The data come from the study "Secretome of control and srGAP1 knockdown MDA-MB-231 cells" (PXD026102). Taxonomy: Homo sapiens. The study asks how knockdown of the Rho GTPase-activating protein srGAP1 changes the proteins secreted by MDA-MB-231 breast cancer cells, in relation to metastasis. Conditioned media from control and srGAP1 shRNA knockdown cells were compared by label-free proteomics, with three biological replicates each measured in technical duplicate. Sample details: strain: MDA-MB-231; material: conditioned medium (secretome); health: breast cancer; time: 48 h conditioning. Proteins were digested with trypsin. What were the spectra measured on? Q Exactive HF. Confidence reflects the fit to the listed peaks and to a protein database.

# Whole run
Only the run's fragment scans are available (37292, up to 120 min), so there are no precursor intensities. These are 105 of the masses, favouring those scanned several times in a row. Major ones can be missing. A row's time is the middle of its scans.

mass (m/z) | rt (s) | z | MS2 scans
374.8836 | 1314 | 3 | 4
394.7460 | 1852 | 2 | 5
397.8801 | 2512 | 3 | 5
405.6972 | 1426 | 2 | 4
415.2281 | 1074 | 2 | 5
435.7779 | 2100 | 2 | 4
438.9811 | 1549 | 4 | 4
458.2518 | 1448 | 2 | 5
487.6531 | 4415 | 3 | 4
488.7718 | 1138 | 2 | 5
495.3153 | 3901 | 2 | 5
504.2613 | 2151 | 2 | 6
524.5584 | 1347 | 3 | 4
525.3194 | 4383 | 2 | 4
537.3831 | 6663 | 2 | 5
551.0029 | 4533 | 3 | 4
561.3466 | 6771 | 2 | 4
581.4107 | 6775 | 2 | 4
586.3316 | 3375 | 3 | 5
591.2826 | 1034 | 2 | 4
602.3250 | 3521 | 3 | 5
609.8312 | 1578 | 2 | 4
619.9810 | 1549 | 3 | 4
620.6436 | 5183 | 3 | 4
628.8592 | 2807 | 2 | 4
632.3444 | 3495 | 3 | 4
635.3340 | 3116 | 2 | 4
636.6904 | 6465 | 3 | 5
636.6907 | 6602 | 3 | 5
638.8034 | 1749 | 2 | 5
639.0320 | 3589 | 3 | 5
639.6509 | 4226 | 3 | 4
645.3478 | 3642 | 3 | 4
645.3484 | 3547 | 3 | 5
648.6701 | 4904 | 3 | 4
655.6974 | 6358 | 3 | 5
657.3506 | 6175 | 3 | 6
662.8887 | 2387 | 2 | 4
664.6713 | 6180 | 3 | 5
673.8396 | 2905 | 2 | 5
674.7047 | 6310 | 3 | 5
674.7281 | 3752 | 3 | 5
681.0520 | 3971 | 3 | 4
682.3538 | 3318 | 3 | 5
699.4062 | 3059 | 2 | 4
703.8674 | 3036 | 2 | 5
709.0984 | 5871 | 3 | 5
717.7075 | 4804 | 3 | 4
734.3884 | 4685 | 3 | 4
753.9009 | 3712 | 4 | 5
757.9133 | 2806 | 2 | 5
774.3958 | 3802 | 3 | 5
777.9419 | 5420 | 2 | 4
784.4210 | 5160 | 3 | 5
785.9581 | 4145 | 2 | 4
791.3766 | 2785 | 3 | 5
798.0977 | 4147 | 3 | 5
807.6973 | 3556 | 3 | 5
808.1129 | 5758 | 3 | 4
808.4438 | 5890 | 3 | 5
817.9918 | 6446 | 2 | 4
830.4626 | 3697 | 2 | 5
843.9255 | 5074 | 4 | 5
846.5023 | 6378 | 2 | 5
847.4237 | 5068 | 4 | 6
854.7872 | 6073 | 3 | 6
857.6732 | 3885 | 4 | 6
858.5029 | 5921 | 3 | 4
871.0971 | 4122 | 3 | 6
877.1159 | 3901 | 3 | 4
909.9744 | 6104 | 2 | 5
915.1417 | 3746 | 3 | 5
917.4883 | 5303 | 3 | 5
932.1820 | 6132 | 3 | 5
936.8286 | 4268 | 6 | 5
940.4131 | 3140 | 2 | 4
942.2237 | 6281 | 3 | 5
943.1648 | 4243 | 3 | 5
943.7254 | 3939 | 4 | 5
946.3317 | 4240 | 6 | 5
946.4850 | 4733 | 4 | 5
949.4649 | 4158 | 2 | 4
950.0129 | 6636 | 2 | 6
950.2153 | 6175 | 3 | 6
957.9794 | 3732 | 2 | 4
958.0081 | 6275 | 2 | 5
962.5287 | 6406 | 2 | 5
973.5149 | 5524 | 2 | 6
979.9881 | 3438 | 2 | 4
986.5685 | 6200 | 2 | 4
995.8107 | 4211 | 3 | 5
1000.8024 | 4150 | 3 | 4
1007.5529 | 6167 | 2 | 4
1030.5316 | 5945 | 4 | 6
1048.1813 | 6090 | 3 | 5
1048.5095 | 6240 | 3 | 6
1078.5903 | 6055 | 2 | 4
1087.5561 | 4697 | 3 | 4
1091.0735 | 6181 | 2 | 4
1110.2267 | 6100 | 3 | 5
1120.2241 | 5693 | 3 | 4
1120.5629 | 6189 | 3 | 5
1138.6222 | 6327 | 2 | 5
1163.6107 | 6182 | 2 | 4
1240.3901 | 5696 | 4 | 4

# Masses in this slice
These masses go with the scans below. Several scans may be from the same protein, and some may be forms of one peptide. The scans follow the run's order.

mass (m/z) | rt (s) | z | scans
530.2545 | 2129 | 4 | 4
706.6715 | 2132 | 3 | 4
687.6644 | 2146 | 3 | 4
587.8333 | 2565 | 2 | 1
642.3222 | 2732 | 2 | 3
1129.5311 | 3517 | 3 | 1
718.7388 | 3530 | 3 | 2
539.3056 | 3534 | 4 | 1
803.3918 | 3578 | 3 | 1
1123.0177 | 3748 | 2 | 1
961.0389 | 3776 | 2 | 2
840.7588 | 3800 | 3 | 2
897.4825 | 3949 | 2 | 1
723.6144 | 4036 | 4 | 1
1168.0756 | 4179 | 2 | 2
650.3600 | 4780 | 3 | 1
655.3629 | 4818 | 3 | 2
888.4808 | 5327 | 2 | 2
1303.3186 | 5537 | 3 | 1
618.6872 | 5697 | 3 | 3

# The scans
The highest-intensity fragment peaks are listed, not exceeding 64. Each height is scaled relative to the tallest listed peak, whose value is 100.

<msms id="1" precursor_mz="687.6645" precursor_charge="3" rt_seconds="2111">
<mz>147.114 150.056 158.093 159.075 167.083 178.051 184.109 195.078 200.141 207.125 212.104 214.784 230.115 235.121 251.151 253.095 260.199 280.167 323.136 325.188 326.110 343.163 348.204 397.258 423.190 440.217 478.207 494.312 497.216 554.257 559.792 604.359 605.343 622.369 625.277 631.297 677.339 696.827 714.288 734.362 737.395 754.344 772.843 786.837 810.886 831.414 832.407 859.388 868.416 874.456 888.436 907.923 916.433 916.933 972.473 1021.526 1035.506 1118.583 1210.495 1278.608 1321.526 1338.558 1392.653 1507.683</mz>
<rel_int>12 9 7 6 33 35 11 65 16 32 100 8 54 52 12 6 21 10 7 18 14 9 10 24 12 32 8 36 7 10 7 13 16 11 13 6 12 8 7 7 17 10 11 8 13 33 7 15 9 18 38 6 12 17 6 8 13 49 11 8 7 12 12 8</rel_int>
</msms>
Hits:
1) TQPNLDNC(cam)PFHDQPHLK - 0.99
Marked peaks: 147.114 (y1), 260.199 (y2), 397.258 (y3), 494.312 (y4), 622.369 (y5), 737.395 (y6), 874.456 (y7), 1021.526 (y8), 1118.583 (y9), 559.792 (y9²⁺), 1278.608 (y10), 1392.653 (y11), 696.827 (y11²⁺), 1507.683 (y12), 754.344 (y12²⁺), 810.886 (y13²⁺), 916.433 (y15²⁺), 230.115 (b2), 605.343 (y5-NH3), 631.297 (y10-NH3²⁺), 859.388 (y14-NH3²⁺), 907.923 (y15-NH3²⁺), 212.104 (b2-H2O), 207.125 (int PH-CO), 235.121 (int PH), 251.151 (int HL), 253.095 (int HD), 325.188 (int PNL), 343.163 (int NLD), 348.204 (int PHL), 440.217 (int PNLD), 478.207 (int HDQP), 497.216 (int PFHD), 554.257 (int PNLDN), 625.277 (int PFHDQ), 714.288 (int PNLDNC(cam)), 916.933 (y15²⁺ 13C)

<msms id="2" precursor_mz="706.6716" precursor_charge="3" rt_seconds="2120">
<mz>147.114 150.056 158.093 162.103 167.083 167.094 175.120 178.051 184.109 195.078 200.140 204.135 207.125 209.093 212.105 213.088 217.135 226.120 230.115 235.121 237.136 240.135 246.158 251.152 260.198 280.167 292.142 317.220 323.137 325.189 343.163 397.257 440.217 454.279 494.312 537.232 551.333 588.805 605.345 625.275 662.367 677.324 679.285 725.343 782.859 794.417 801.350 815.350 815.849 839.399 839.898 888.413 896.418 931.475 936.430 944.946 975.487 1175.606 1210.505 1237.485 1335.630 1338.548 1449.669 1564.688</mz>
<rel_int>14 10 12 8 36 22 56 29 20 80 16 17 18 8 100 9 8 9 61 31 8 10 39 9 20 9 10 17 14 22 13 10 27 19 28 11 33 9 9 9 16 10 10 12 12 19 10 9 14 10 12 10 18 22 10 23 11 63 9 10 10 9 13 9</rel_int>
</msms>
Compared with scan 1, this peptide measures about 57.02 Da heavier. The peaks in common include scan 1's b2, y1 and y2. Moved by the same mass: that scan's y3 to 454.279, y4 to 551.333, y6 to 794.417, y7 to 931.475, y9 to 1175.606.
Hits:
1) TQPNLDNC(cam)PFHDQPH(cam)LK - 0.50
2) TQPNLDNC(cam)PFHD(cam)QPHLK - 0.15
The site of the modification is ambiguous.
Marked peaks for the leading candidate: 147.114 (y1), 260.198 (y2), 454.279 (y3), 551.333 (y4), 794.417 (y6), 931.475 (y7), 1175.606 (y9), 1335.630 (y10), 1449.669 (y11), 725.343 (y11²⁺), 1564.688 (y12), 782.859 (y12²⁺), 839.399 (y13²⁺), 896.418 (y14²⁺), 944.946 (y15²⁺), 230.115 (b2), 662.367 (y5-NH3), 936.430 (y15-NH3²⁺), 212.105 (b2-H2O), 213.088 (b2-NH3), 325.189 (int PNL), 343.163 (int NLD), 440.217 (int PNLD), 625.275 (int PFHDQ), 839.898 (y13²⁺ 13C)

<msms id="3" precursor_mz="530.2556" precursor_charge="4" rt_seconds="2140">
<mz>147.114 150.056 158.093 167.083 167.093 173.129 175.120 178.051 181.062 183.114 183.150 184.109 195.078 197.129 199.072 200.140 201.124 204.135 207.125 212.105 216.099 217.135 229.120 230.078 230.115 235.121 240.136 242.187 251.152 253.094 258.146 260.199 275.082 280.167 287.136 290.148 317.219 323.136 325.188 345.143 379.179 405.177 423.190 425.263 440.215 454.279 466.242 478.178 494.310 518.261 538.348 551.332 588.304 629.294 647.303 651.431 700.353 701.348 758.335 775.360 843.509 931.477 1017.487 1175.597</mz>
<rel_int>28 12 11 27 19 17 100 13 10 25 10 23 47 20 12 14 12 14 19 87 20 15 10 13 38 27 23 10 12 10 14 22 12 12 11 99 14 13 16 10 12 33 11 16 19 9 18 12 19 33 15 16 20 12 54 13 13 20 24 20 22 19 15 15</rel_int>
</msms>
Hits:
1) TQPNLDNC(cam)PFHDQPH(cam)LK - 0.35
Marked peaks: 147.114 (y1), 260.199 (y2), 454.279 (y3), 551.332 (y4), 931.477 (y7), 466.242 (y7²⁺), 1175.597 (y9), 588.304 (y9²⁺), 230.115 (b2), 242.187 (y2-H2O), 212.105 (b2-H2O)

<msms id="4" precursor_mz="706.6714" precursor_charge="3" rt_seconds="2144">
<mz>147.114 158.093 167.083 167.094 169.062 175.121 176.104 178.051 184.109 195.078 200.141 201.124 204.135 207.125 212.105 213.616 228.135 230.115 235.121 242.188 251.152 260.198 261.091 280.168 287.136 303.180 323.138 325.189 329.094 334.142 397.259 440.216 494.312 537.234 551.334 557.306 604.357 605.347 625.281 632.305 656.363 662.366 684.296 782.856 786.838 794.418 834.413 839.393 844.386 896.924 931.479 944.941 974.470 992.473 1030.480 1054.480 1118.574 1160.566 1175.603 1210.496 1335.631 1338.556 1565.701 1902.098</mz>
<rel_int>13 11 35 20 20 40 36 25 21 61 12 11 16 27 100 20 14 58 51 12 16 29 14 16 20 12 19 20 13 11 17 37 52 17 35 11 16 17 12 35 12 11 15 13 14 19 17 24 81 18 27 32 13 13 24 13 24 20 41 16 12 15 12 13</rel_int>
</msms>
Compared with scan 1, the neutral mass is about 57.02 Da heavier. Shared peaks include that scan's b2, y1, y2, y3 and y4. Moved by the same mass, divided by the ion's charge: scan 1's y6 to 794.418, y7 to 931.479, y9 to 1175.603, y10 to 1335.631, y12²⁺ to 782.856.
Hits:
1) TQPNLDNC(cam)PFHD(cam)QPHLK - 0.55
2) TQPNLDNC(cam)PFHDQPH(cam)LK - 0.10
3) TQPNLDNC(cam)PFH(cam)DQPHLK - 0.05
The site of the modification is ambiguous.
Marked peaks for the leading candidate: 147.114 (y1), 260.198 (y2), 397.259 (y3), 494.312 (y4), 794.418 (y6), 931.479 (y7), 1175.603 (y9), 1335.631 (y10), 782.856 (y12²⁺), 839.393 (y13²⁺), 944.941 (y15²⁺), 230.115 (b2), 242.188 (y2-H2O), 605.347 (y5-NH3), 303.180 (y5-NH3²⁺), 212.105 (b2-H2O), 325.189 (int PNL), 440.216 (int PNLD)

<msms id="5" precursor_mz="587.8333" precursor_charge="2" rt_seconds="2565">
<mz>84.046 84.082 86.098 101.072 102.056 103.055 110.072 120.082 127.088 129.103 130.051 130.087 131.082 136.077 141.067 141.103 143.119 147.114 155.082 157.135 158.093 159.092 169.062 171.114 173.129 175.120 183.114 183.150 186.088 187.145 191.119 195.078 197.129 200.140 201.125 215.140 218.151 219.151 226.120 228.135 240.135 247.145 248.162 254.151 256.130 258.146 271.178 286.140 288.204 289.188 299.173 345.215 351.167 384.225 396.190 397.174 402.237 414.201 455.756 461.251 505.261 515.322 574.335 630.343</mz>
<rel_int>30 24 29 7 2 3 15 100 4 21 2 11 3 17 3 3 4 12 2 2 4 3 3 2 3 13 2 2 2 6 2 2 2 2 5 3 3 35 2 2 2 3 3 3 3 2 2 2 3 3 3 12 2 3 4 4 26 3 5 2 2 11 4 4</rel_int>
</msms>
Hits:
1) FVQGLDIGPTK - 0.99
Marked peaks: 147.114 (y1), 248.162 (y2), 345.215 (y3), 402.237 (y4), 515.322 (y5), 630.343 (y6), 247.145 (b2), 129.103 (y1-H2O), 130.087 (y1-NH3), 384.225 (y4-H2O), 455.756 (y9-H2O²⁺), 219.151 (a2), 127.088 (int GP-CO), 143.119 (int GL-CO), 155.082 (int GP), 158.093 (int QG-CO), 171.114 (int GL), 186.088 (int QG), 200.140 (int VQ-CO), 228.135 (int VQ), 256.130 (int GPT), 286.140 (int GLD), 299.173 (int QGL), 414.201 (int QGLD), 84.046 (imm. Q-NH3), 84.082 (imm. K-NH3), 86.098 (imm. L/I), 101.072 (imm. Q), 120.082 (imm. F)
Apparently also in the isolation window: KFNALFAQGNYSEAAK (3+, m/z 586.97): 218.151 (y2), 289.188 (y3), 461.251 (b4), 505.261 (y5), 574.335 (b5)

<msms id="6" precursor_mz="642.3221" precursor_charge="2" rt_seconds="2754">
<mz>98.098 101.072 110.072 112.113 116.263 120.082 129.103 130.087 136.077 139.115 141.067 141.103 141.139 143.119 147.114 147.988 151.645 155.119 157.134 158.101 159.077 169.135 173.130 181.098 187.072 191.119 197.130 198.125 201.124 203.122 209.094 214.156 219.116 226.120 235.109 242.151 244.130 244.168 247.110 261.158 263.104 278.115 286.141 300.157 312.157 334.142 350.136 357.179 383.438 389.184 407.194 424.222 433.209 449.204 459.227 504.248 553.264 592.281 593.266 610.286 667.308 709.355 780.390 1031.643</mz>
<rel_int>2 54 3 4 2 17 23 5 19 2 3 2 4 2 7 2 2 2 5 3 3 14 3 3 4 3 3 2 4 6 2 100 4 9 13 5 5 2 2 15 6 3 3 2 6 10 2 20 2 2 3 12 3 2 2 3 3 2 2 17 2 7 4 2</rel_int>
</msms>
Hits:
1) (cam)-ALDFAVGEYNK - 0.75
Marked peaks: 147.114 (y1), 261.158 (y2), 424.222 (y3), 553.264 (y4), 610.286 (y5), 709.355 (y6), 780.390 (y7), 242.151 (b2), 357.179 (b3), 504.248 (b4), 129.103 (y1-H2O), 130.087 (y1-NH3), 244.130 (y2-NH3), 407.194 (y3-NH3), 592.281 (y5-H2O), 101.072 (a1), 214.156 (a2), 159.077 (int GE-CO), 187.072 (int GE), 191.119 (int FA-CO), 219.116 (int FA), 235.109 (int DF-CO), 263.104 (int DF), 278.115 (int YN), 286.141 (int VGE), 334.142 (int DFA), 350.136 (int GEY), 433.209 (int DFAV), 449.204 (int VGEY), 120.082 (imm. F), 136.077 (imm. Y)

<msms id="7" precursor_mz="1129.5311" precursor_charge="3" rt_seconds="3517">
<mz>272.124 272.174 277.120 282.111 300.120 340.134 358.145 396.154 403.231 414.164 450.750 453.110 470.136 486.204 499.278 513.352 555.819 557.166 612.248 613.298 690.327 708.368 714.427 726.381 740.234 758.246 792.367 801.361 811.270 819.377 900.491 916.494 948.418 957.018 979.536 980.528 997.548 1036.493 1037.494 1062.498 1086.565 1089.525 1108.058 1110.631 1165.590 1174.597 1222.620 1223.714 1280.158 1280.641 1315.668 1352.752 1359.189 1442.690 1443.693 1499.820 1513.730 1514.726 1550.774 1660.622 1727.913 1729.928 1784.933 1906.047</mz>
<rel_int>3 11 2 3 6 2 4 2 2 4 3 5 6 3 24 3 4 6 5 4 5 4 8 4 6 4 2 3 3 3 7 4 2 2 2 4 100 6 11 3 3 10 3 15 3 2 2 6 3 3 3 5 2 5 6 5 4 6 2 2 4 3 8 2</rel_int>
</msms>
Hits:
1) C(cam)N(-nh3)PDSNSANC(cam)LEEKGPMFELLPGESNKIPR - 0.70
Marked peaks: 272.174 (y2), 513.352 (y4), 714.427 (y6), 900.491 (y8), 450.750 (y8²⁺), 997.548 (y9), 499.278 (y9²⁺), 1110.631 (y10), 555.819 (y10²⁺), 1223.714 (y11), 1352.752 (y12), 1499.820 (y13), 1727.913 (y15), 1784.933 (y16), 957.018 (y17²⁺), 1222.620 (y21²⁺), 470.136 (b4), 557.166 (b5), 758.246 (b7), 979.536 (y9-H2O), 980.528 (y9-NH3), 453.110 (b4-NH3), 740.234 (b7-H2O), 811.270 (b8-H2O), 277.120 (int FE), 282.111 (int PDS-H2O), 300.120 (int PDS), 414.164 (int PDSN), 613.298 (int PGESNK)

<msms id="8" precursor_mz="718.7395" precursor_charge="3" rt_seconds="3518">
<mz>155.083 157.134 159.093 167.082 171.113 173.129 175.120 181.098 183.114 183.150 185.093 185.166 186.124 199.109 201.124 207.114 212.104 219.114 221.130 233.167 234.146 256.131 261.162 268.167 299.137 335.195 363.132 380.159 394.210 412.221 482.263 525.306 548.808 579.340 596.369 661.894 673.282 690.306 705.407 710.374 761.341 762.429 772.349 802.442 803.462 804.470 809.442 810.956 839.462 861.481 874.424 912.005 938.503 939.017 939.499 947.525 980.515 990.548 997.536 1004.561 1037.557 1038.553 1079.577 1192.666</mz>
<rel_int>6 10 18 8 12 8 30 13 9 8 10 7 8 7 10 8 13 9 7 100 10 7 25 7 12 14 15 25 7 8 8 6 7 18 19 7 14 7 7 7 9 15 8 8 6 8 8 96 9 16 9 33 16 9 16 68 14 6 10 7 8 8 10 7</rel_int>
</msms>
Hits:
1) FLATTPNSLLVSWQPPRAR - 0.99
Marked peaks: 175.120 (y1), 596.369 (y5), 997.536 (y8), 548.808 (y9²⁺), 661.894 (y11²⁺), 705.407 (y12²⁺), 762.429 (y13²⁺), 810.956 (y14²⁺), 861.481 (y15²⁺), 912.005 (y16²⁺), 947.525 (y17²⁺), 261.162 (b2), 990.548 (b18²⁺), 579.340 (y5-NH3), 980.515 (y8-NH3), 1079.577 (y9-NH3), 1192.666 (y10-NH3), 802.442 (y14-NH3²⁺), 939.017 (y17-NH3²⁺), 233.167 (a2), 171.113 (int TP-CO), 173.129 (int SL-CO), 181.098 (int TP-H2O), 183.114 (int SL-H2O), 199.109 (int TP), 201.124 (int SL), 212.104 (int PN), 299.137 (int PNS), 412.221 (int PNSL), 525.306 (int PNSLL), 159.093 (imm. W)

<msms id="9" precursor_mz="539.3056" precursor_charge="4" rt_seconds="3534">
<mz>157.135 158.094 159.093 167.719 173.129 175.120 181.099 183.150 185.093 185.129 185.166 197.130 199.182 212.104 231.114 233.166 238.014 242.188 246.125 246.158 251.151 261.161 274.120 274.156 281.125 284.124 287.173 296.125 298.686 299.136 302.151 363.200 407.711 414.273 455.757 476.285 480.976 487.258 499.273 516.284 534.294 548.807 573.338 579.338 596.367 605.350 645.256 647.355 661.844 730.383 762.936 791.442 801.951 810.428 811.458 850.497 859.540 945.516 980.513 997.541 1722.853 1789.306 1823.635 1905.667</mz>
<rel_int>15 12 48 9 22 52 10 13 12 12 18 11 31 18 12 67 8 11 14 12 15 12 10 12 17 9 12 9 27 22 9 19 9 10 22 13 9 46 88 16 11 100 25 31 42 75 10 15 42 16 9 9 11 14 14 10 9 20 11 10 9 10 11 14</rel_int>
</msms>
The same neutral mass as scan 8, at another charge and at about the same time. The peaks in common include that scan's b2, y1, y5, y8 and y9²⁺.
Hits:
1) FLATTPNSLLVSWQPPRAR - 0.99
Marked peaks: 175.120 (y1), 246.158 (y2), 596.367 (y5), 298.686 (y5²⁺), 455.757 (y7²⁺), 997.541 (y8), 499.273 (y8²⁺), 548.807 (y9²⁺), 605.350 (y10²⁺), 261.161 (b2), 534.294 (b5), 945.516 (b9), 158.094 (y1-NH3), 579.338 (y5-NH3), 980.513 (y8-NH3), 801.951 (y14-H2O²⁺), 516.284 (b5-H2O), 233.166 (a2), 157.135 (int LA-CO), 185.129 (int LA), 212.104 (int PN), 246.125 (int SW-CO), 274.120 (int SW), 281.125 (int PNS-H2O), 299.136 (int PNS), 159.093 (imm. W)

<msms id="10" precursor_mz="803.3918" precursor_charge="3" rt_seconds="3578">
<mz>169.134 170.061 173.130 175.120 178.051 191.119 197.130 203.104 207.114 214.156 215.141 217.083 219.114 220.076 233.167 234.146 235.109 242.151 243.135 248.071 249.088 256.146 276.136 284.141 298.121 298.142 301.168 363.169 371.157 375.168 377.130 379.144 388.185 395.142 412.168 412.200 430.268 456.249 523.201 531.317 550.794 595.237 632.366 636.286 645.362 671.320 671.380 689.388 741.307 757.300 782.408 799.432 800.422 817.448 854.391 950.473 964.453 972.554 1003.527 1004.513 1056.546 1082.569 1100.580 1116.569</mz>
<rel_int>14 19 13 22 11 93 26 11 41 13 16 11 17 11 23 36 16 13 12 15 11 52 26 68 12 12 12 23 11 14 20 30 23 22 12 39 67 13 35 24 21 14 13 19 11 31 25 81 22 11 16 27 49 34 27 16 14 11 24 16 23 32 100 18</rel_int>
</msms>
Hits: none found

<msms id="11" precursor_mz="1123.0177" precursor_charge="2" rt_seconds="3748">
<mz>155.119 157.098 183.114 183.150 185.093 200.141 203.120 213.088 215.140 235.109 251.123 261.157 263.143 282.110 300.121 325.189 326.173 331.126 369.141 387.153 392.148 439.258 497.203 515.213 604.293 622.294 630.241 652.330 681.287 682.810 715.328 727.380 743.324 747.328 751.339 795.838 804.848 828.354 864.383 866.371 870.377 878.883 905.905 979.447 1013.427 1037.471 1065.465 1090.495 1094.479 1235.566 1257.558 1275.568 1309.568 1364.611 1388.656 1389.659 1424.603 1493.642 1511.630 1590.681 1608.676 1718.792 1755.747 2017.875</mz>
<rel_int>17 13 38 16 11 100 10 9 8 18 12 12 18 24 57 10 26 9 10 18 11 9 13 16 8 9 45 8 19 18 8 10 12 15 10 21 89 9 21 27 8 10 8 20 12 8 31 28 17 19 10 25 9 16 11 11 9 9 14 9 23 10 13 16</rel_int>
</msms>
Hits:
1) NLPSDSQDLGQHGLEEDFML - 0.90
Marked peaks: 263.143 (y2), 1090.495 (y9), 1275.568 (y11), 1388.656 (y12), 1718.792 (y15), 2017.875 (y18), 325.189 (b3), 1257.558 (y11-H2O), 200.141 (a2), 282.110 (int PSD-H2O), 300.121 (int PSD), 331.126 (int DSQ), 387.153 (int PSDS), 392.148 (int EDF), 515.213 (int PSDSQ), 630.241 (int PSDSQD), 1389.659 (y12 13C)

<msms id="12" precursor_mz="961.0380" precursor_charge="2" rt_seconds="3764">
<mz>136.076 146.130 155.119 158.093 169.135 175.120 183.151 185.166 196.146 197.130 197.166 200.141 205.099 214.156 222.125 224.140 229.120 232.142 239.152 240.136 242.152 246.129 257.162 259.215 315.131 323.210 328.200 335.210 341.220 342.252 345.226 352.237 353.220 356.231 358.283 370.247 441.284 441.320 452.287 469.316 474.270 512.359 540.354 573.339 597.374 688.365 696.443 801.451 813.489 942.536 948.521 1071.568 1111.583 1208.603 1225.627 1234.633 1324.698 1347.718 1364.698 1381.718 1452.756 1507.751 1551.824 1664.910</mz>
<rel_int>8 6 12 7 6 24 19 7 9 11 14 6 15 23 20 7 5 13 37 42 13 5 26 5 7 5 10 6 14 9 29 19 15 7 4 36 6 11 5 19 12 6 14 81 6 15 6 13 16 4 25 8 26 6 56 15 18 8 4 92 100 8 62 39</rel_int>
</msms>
Hits:
1) KQIVAGVNYFLDVELGR - 0.99
Marked peaks: 175.120 (y1), 232.142 (y2), 345.226 (y3), 474.270 (y4), 573.339 (y5), 688.365 (y6), 801.451 (y7), 948.521 (y8), 1111.583 (y9), 1225.627 (y10), 1324.698 (y11), 1381.718 (y12), 1452.756 (y13), 1551.824 (y14), 1664.910 (y15), 257.162 (b2), 370.247 (b3), 469.316 (b4), 540.354 (b5), 597.374 (b6), 696.443 (b7), 158.093 (y1-NH3), 328.200 (y3-NH3), 1208.603 (y10-NH3), 1364.698 (y12-NH3), 239.152 (b2-H2O), 240.136 (b2-NH3), 352.237 (b3-H2O), 353.220 (b3-NH3), 452.287 (b4-NH3), 342.252 (a3), 441.320 (a4), 512.359 (a5), 214.156 (int QI-CO), 229.120 (int LD), 242.152 (int QI), 341.220 (int QIV), 136.076 (imm. Y)

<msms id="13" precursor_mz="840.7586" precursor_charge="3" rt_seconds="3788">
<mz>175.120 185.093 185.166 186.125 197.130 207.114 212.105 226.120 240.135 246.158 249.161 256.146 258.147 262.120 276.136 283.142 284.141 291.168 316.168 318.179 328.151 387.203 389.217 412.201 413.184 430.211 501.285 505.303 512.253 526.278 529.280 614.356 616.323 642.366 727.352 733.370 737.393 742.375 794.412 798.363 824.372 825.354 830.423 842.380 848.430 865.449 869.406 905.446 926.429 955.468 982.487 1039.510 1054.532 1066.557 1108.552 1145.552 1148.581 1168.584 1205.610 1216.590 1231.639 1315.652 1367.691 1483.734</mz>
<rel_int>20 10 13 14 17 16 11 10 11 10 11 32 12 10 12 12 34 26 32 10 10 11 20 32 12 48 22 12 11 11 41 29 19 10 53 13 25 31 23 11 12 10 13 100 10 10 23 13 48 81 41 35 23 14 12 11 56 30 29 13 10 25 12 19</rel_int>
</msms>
Hits: none found

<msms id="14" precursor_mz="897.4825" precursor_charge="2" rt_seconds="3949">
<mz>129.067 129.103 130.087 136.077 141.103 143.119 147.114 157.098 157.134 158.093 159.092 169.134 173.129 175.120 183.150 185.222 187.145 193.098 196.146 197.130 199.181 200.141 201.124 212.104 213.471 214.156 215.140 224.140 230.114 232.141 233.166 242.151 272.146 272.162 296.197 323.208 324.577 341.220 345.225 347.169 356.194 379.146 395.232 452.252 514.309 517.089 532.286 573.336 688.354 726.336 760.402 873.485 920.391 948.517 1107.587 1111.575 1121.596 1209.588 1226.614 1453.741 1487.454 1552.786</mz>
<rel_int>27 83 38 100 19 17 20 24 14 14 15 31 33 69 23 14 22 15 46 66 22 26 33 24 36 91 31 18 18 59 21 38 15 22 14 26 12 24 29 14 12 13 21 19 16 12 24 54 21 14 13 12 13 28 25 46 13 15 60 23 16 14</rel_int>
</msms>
Compared with scan 12, the neutral mass is about 127.11 Da lighter. The peaks in common include scan 12's y1, y2, y3, y5, y8 and y9.
Hits:
1) QIVAGVN(deam)YFLDVELGR - 0.99
Marked peaks: 175.120 (y1), 232.141 (y2), 345.225 (y3), 573.336 (y5), 948.517 (y8), 1111.575 (y9), 1226.614 (y10), 1453.741 (y13), 242.151 (b2), 341.220 (b3), 158.093 (y1-NH3), 1209.588 (y10-NH3), 224.140 (b2-H2O), 323.208 (b3-H2O), 395.232 (b4-NH3), 452.252 (b5-NH3), 214.156 (a2), 129.067 (int AG), 129.103 (int GV-CO), 157.098 (int GV), 136.077 (imm. Y)

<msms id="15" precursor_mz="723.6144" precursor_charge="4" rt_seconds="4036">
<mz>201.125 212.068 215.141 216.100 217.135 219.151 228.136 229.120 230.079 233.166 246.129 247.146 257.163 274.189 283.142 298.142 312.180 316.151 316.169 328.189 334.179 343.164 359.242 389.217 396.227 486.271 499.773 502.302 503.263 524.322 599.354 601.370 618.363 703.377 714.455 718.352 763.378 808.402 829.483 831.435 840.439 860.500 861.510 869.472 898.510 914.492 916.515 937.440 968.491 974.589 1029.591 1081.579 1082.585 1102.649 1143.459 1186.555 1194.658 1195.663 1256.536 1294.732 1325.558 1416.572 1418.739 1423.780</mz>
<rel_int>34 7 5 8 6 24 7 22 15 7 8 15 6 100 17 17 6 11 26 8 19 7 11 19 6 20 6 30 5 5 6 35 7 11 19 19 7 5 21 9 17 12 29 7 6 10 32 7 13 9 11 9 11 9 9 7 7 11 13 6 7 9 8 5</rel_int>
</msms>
Hits:
1) VFSIPFHKDC(cam)GEDGLC(cam)ISDLVLDVR - 0.90
Marked peaks: 274.189 (y2), 389.217 (y3), 502.302 (y4), 601.370 (y5), 714.455 (y6), 829.483 (y7), 916.515 (y8), 1029.591 (y9), 247.146 (b2), 334.179 (b3), 257.163 (y2-NH3), 898.510 (y8-H2O), 316.169 (b3-H2O), 1186.555 (b21-H2O²⁺), 219.151 (a2), 201.125 (int SI), 229.120 (int DL), 298.142 (int ISD-H2O), 316.151 (int ISD), 328.189 (int DLV)

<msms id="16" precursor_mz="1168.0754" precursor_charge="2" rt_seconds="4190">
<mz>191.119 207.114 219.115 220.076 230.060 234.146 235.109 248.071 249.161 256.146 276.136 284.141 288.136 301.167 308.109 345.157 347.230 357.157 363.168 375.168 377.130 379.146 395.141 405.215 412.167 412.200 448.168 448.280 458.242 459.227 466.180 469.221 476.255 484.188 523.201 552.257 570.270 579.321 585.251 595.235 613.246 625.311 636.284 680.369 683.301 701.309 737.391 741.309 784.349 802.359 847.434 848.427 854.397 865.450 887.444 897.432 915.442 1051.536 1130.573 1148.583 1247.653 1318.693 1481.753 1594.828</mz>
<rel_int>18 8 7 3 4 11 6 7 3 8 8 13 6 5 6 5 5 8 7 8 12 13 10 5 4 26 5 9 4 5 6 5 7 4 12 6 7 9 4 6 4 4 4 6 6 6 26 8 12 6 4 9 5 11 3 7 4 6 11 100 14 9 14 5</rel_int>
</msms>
Hits:
1) AFC(cam)SFQIYAVPWQGTMTLSK - 0.99
Marked peaks: 234.146 (y2), 347.230 (y3), 448.280 (y4), 579.321 (y5), 680.369 (y6), 737.391 (y7), 865.450 (y8), 1051.536 (y9), 1148.583 (y10), 1247.653 (y11), 1318.693 (y12), 1481.753 (y13), 1594.828 (y14), 219.115 (b2), 379.146 (b3), 466.180 (b4), 613.246 (b5), 741.309 (b6), 854.397 (b7), 847.434 (y8-H2O), 848.427 (y8-NH3), 1130.573 (y10-H2O), 448.168 (b4-H2O), 595.235 (b5-H2O), 191.119 (a2), 585.251 (a5), 207.114 (int SF-CO), 220.076 (int C(cam)S-CO), 230.060 (int C(cam)S-H2O), 235.109 (int SF), 248.071 (int C(cam)S), 256.146 (int PW-CO), 276.136 (int FQ), 284.141 (int PW), 308.109 (int FC(cam)), 345.157 (int SFQ-H2O), 363.168 (int SFQ), 377.130 (int FC(cam)S-H2O), 395.141 (int FC(cam)S), 405.215 (int QIY), 412.200 (int PWQ), 469.221 (int PWQG), 476.255 (int SFQI), 523.201 (int C(cam)SFQ), 570.270 (int PWQGT), 701.309 (int PWQGTM)

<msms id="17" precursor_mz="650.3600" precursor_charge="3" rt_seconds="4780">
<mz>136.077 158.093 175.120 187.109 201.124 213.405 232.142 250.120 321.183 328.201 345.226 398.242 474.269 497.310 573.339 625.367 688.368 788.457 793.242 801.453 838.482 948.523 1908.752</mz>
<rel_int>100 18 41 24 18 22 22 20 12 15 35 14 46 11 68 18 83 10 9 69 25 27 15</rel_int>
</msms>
Compared with scan 12, this peptide measures about 28.00 Da heavier. Shared peaks include scan 12's y1, y2, y3, y4, y5, y6, y7 and y8. Moved by the same mass: scan 12's b3 to 398.242, b4 to 497.310, b6 to 625.367.
Hits:
1) (fo)-KQIVAGVNYFLDVELGR - 0.90
Marked peaks: 175.120 (y1), 232.142 (y2), 345.226 (y3), 474.269 (y4), 573.339 (y5), 688.368 (y6), 801.453 (y7), 948.523 (y8), 398.242 (b3), 497.310 (b4), 625.367 (b6), 838.482 (b8), 158.093 (y1-NH3), 328.201 (y3-NH3), 136.077 (imm. Y)

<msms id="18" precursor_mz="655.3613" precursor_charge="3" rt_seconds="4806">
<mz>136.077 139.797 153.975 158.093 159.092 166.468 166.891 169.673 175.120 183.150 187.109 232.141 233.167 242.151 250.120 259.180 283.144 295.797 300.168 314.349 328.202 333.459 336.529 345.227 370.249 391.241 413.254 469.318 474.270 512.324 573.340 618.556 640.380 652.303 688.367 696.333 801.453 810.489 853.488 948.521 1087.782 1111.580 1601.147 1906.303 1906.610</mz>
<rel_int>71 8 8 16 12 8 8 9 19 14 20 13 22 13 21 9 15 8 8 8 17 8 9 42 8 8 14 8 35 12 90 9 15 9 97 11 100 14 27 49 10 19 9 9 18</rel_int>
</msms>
Relative to scan 12, this peptide measures about 43.00 Da heavier. The peaks in common include that scan's y2, y3, y4, y5, y6, y7, y8 and y9. Moved by the same mass: scan 12's b2 to 300.168, b3 to 413.254, b4 to 512.324, b6 to 640.380.
Hits:
1) (carb)-KQIVAGVNYFLDVELGR - 0.90
Marked peaks: 175.120 (y1), 232.141 (y2), 345.227 (y3), 474.270 (y4), 573.340 (y5), 688.367 (y6), 801.453 (y7), 948.521 (y8), 1111.580 (y9), 300.168 (b2), 413.254 (b3), 512.324 (b4), 640.380 (b6), 853.488 (b8), 158.093 (y1-NH3), 328.202 (y3-NH3), 283.144 (b2-NH3), 242.151 (int QI), 136.077 (imm. Y)

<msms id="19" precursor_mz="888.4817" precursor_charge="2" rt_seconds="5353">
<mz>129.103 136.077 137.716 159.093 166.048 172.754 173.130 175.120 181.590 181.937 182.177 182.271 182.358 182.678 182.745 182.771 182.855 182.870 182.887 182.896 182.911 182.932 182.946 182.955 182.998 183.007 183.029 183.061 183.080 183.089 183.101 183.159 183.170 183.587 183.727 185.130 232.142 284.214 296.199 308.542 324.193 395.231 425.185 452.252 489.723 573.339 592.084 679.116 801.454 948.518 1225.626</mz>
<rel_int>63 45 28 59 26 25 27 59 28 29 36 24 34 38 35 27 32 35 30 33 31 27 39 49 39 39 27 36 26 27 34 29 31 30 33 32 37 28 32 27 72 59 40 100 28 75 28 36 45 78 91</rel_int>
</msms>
Against scan 14, the neutral mass is about 18.00 Da lighter. Shared peaks include scan 14's y1, y2, y5 and y8.
Hits:
1) (pyro)-QIVAGVNYFLDVELGR - 0.99
Marked peaks: 175.120 (y1), 232.142 (y2), 573.339 (y5), 801.454 (y7), 948.518 (y8), 1225.626 (y10), 324.193 (b3), 395.231 (b4), 452.252 (b5), 296.199 (a3), 425.185 (int NYF), 136.077 (imm. Y)

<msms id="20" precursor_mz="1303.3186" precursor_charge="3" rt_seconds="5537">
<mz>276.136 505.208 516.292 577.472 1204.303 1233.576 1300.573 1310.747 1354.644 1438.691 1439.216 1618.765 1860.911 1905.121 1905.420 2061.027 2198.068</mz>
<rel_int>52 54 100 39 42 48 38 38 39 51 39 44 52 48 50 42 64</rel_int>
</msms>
Hits:
1) QFYTYTLLPAESFFHTVLENSLAC(cam)ETLVDNNLR picked at isotope +2 - 0.90
Marked peaks: 516.292 (y4), 1233.576 (y10), 1618.765 (y14), 1860.911 (y16), 2061.027 (y18), 2198.068 (y19), 1354.644 (y23²⁺), 1438.691 (y25²⁺), 276.136 (b2)

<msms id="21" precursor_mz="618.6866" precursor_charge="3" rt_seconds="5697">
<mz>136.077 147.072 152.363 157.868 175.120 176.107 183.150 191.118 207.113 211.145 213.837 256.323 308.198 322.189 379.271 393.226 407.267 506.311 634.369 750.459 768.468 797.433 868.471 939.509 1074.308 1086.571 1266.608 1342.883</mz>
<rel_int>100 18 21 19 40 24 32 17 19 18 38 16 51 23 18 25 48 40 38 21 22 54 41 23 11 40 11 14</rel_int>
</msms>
Hits:
1) FTLPPLVFAAYQLAFR - 0.99
Marked peaks: 175.120 (y1), 322.189 (y2), 393.226 (y3), 506.311 (y4), 634.369 (y5), 797.433 (y6), 868.471 (y7), 939.509 (y8), 1086.571 (y9), 768.468 (b7), 750.459 (b7-H2O), 183.150 (int LP-CO), 211.145 (int LP), 308.198 (int LPP), 407.267 (int PPLV), 136.077 (imm. Y)

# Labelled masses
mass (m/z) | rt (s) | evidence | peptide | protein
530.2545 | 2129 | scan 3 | TQPNLDNC(cam)PFHDQPH(cam)LK (only a guess) | CST3, if the peptide is right
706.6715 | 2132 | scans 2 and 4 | TQPNLDNC(cam)PFHD(cam)QPHLK (uncertain) | CST3, if the peptide is right
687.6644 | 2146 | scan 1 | TQPNLDNC(cam)PFHDQPHLK | CST3
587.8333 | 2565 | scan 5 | FVQGLDIGPTK | ITGA2
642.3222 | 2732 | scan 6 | (cam)-ALDFAVGEYNK (uncertain) | CST3, if the peptide is right
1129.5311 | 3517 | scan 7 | C(cam)N(-nh3)PDSNSANC(cam)LEEKGPMFELLPGESNKIPR (uncertain) | SRGN, if the peptide is right
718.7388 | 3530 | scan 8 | FLATTPNSLLVSWQPPRAR | FN1
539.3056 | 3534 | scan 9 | FLATTPNSLLVSWQPPRAR | FN1
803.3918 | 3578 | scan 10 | unknown | -
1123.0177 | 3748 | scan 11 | NLPSDSQDLGQHGLEEDFML | SRGN
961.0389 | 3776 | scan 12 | KQIVAGVNYFLDVELGR | CST3
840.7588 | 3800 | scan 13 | unknown | -
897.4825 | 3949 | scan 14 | QIVAGVN(deam)YFLDVELGR | CST3
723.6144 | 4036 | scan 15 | VFSIPFHKDC(cam)GEDGLC(cam)ISDLVLDVR | ITGA2
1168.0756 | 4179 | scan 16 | AFC(cam)SFQIYAVPWQGTMTLSK | CST3
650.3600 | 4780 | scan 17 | (fo)-KQIVAGVNYFLDVELGR | CST3
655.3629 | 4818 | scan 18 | (carb)-KQIVAGVNYFLDVELGR | CST3
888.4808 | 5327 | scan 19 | (pyro)-QIVAGVNYFLDVELGR | CST3
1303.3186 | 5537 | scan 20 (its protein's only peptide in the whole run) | QFYTYTLLPAESFFHTVLENSLAC(cam)ETLVDNNLR picked at isotope +2 | XYLT2 (rests on one peptide)
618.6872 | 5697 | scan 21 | FTLPPLVFAAYQLAFR | VPS35

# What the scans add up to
- Scans 1, 12, 14, 16, 17, 18 and 19: 4 peptides of Cystatin-C (CST3, P01034). These scans cover residues 80-96, 102-118 and 121-140 of its 146 residues. Scans 2, 3, 4 and 6 may belong here too.
- Scans 5 and 15: 2 peptides of Integrin alpha-2 (ITGA2, P17301). These scans cover residues 198-208 and 780-804 of its 1181 residues.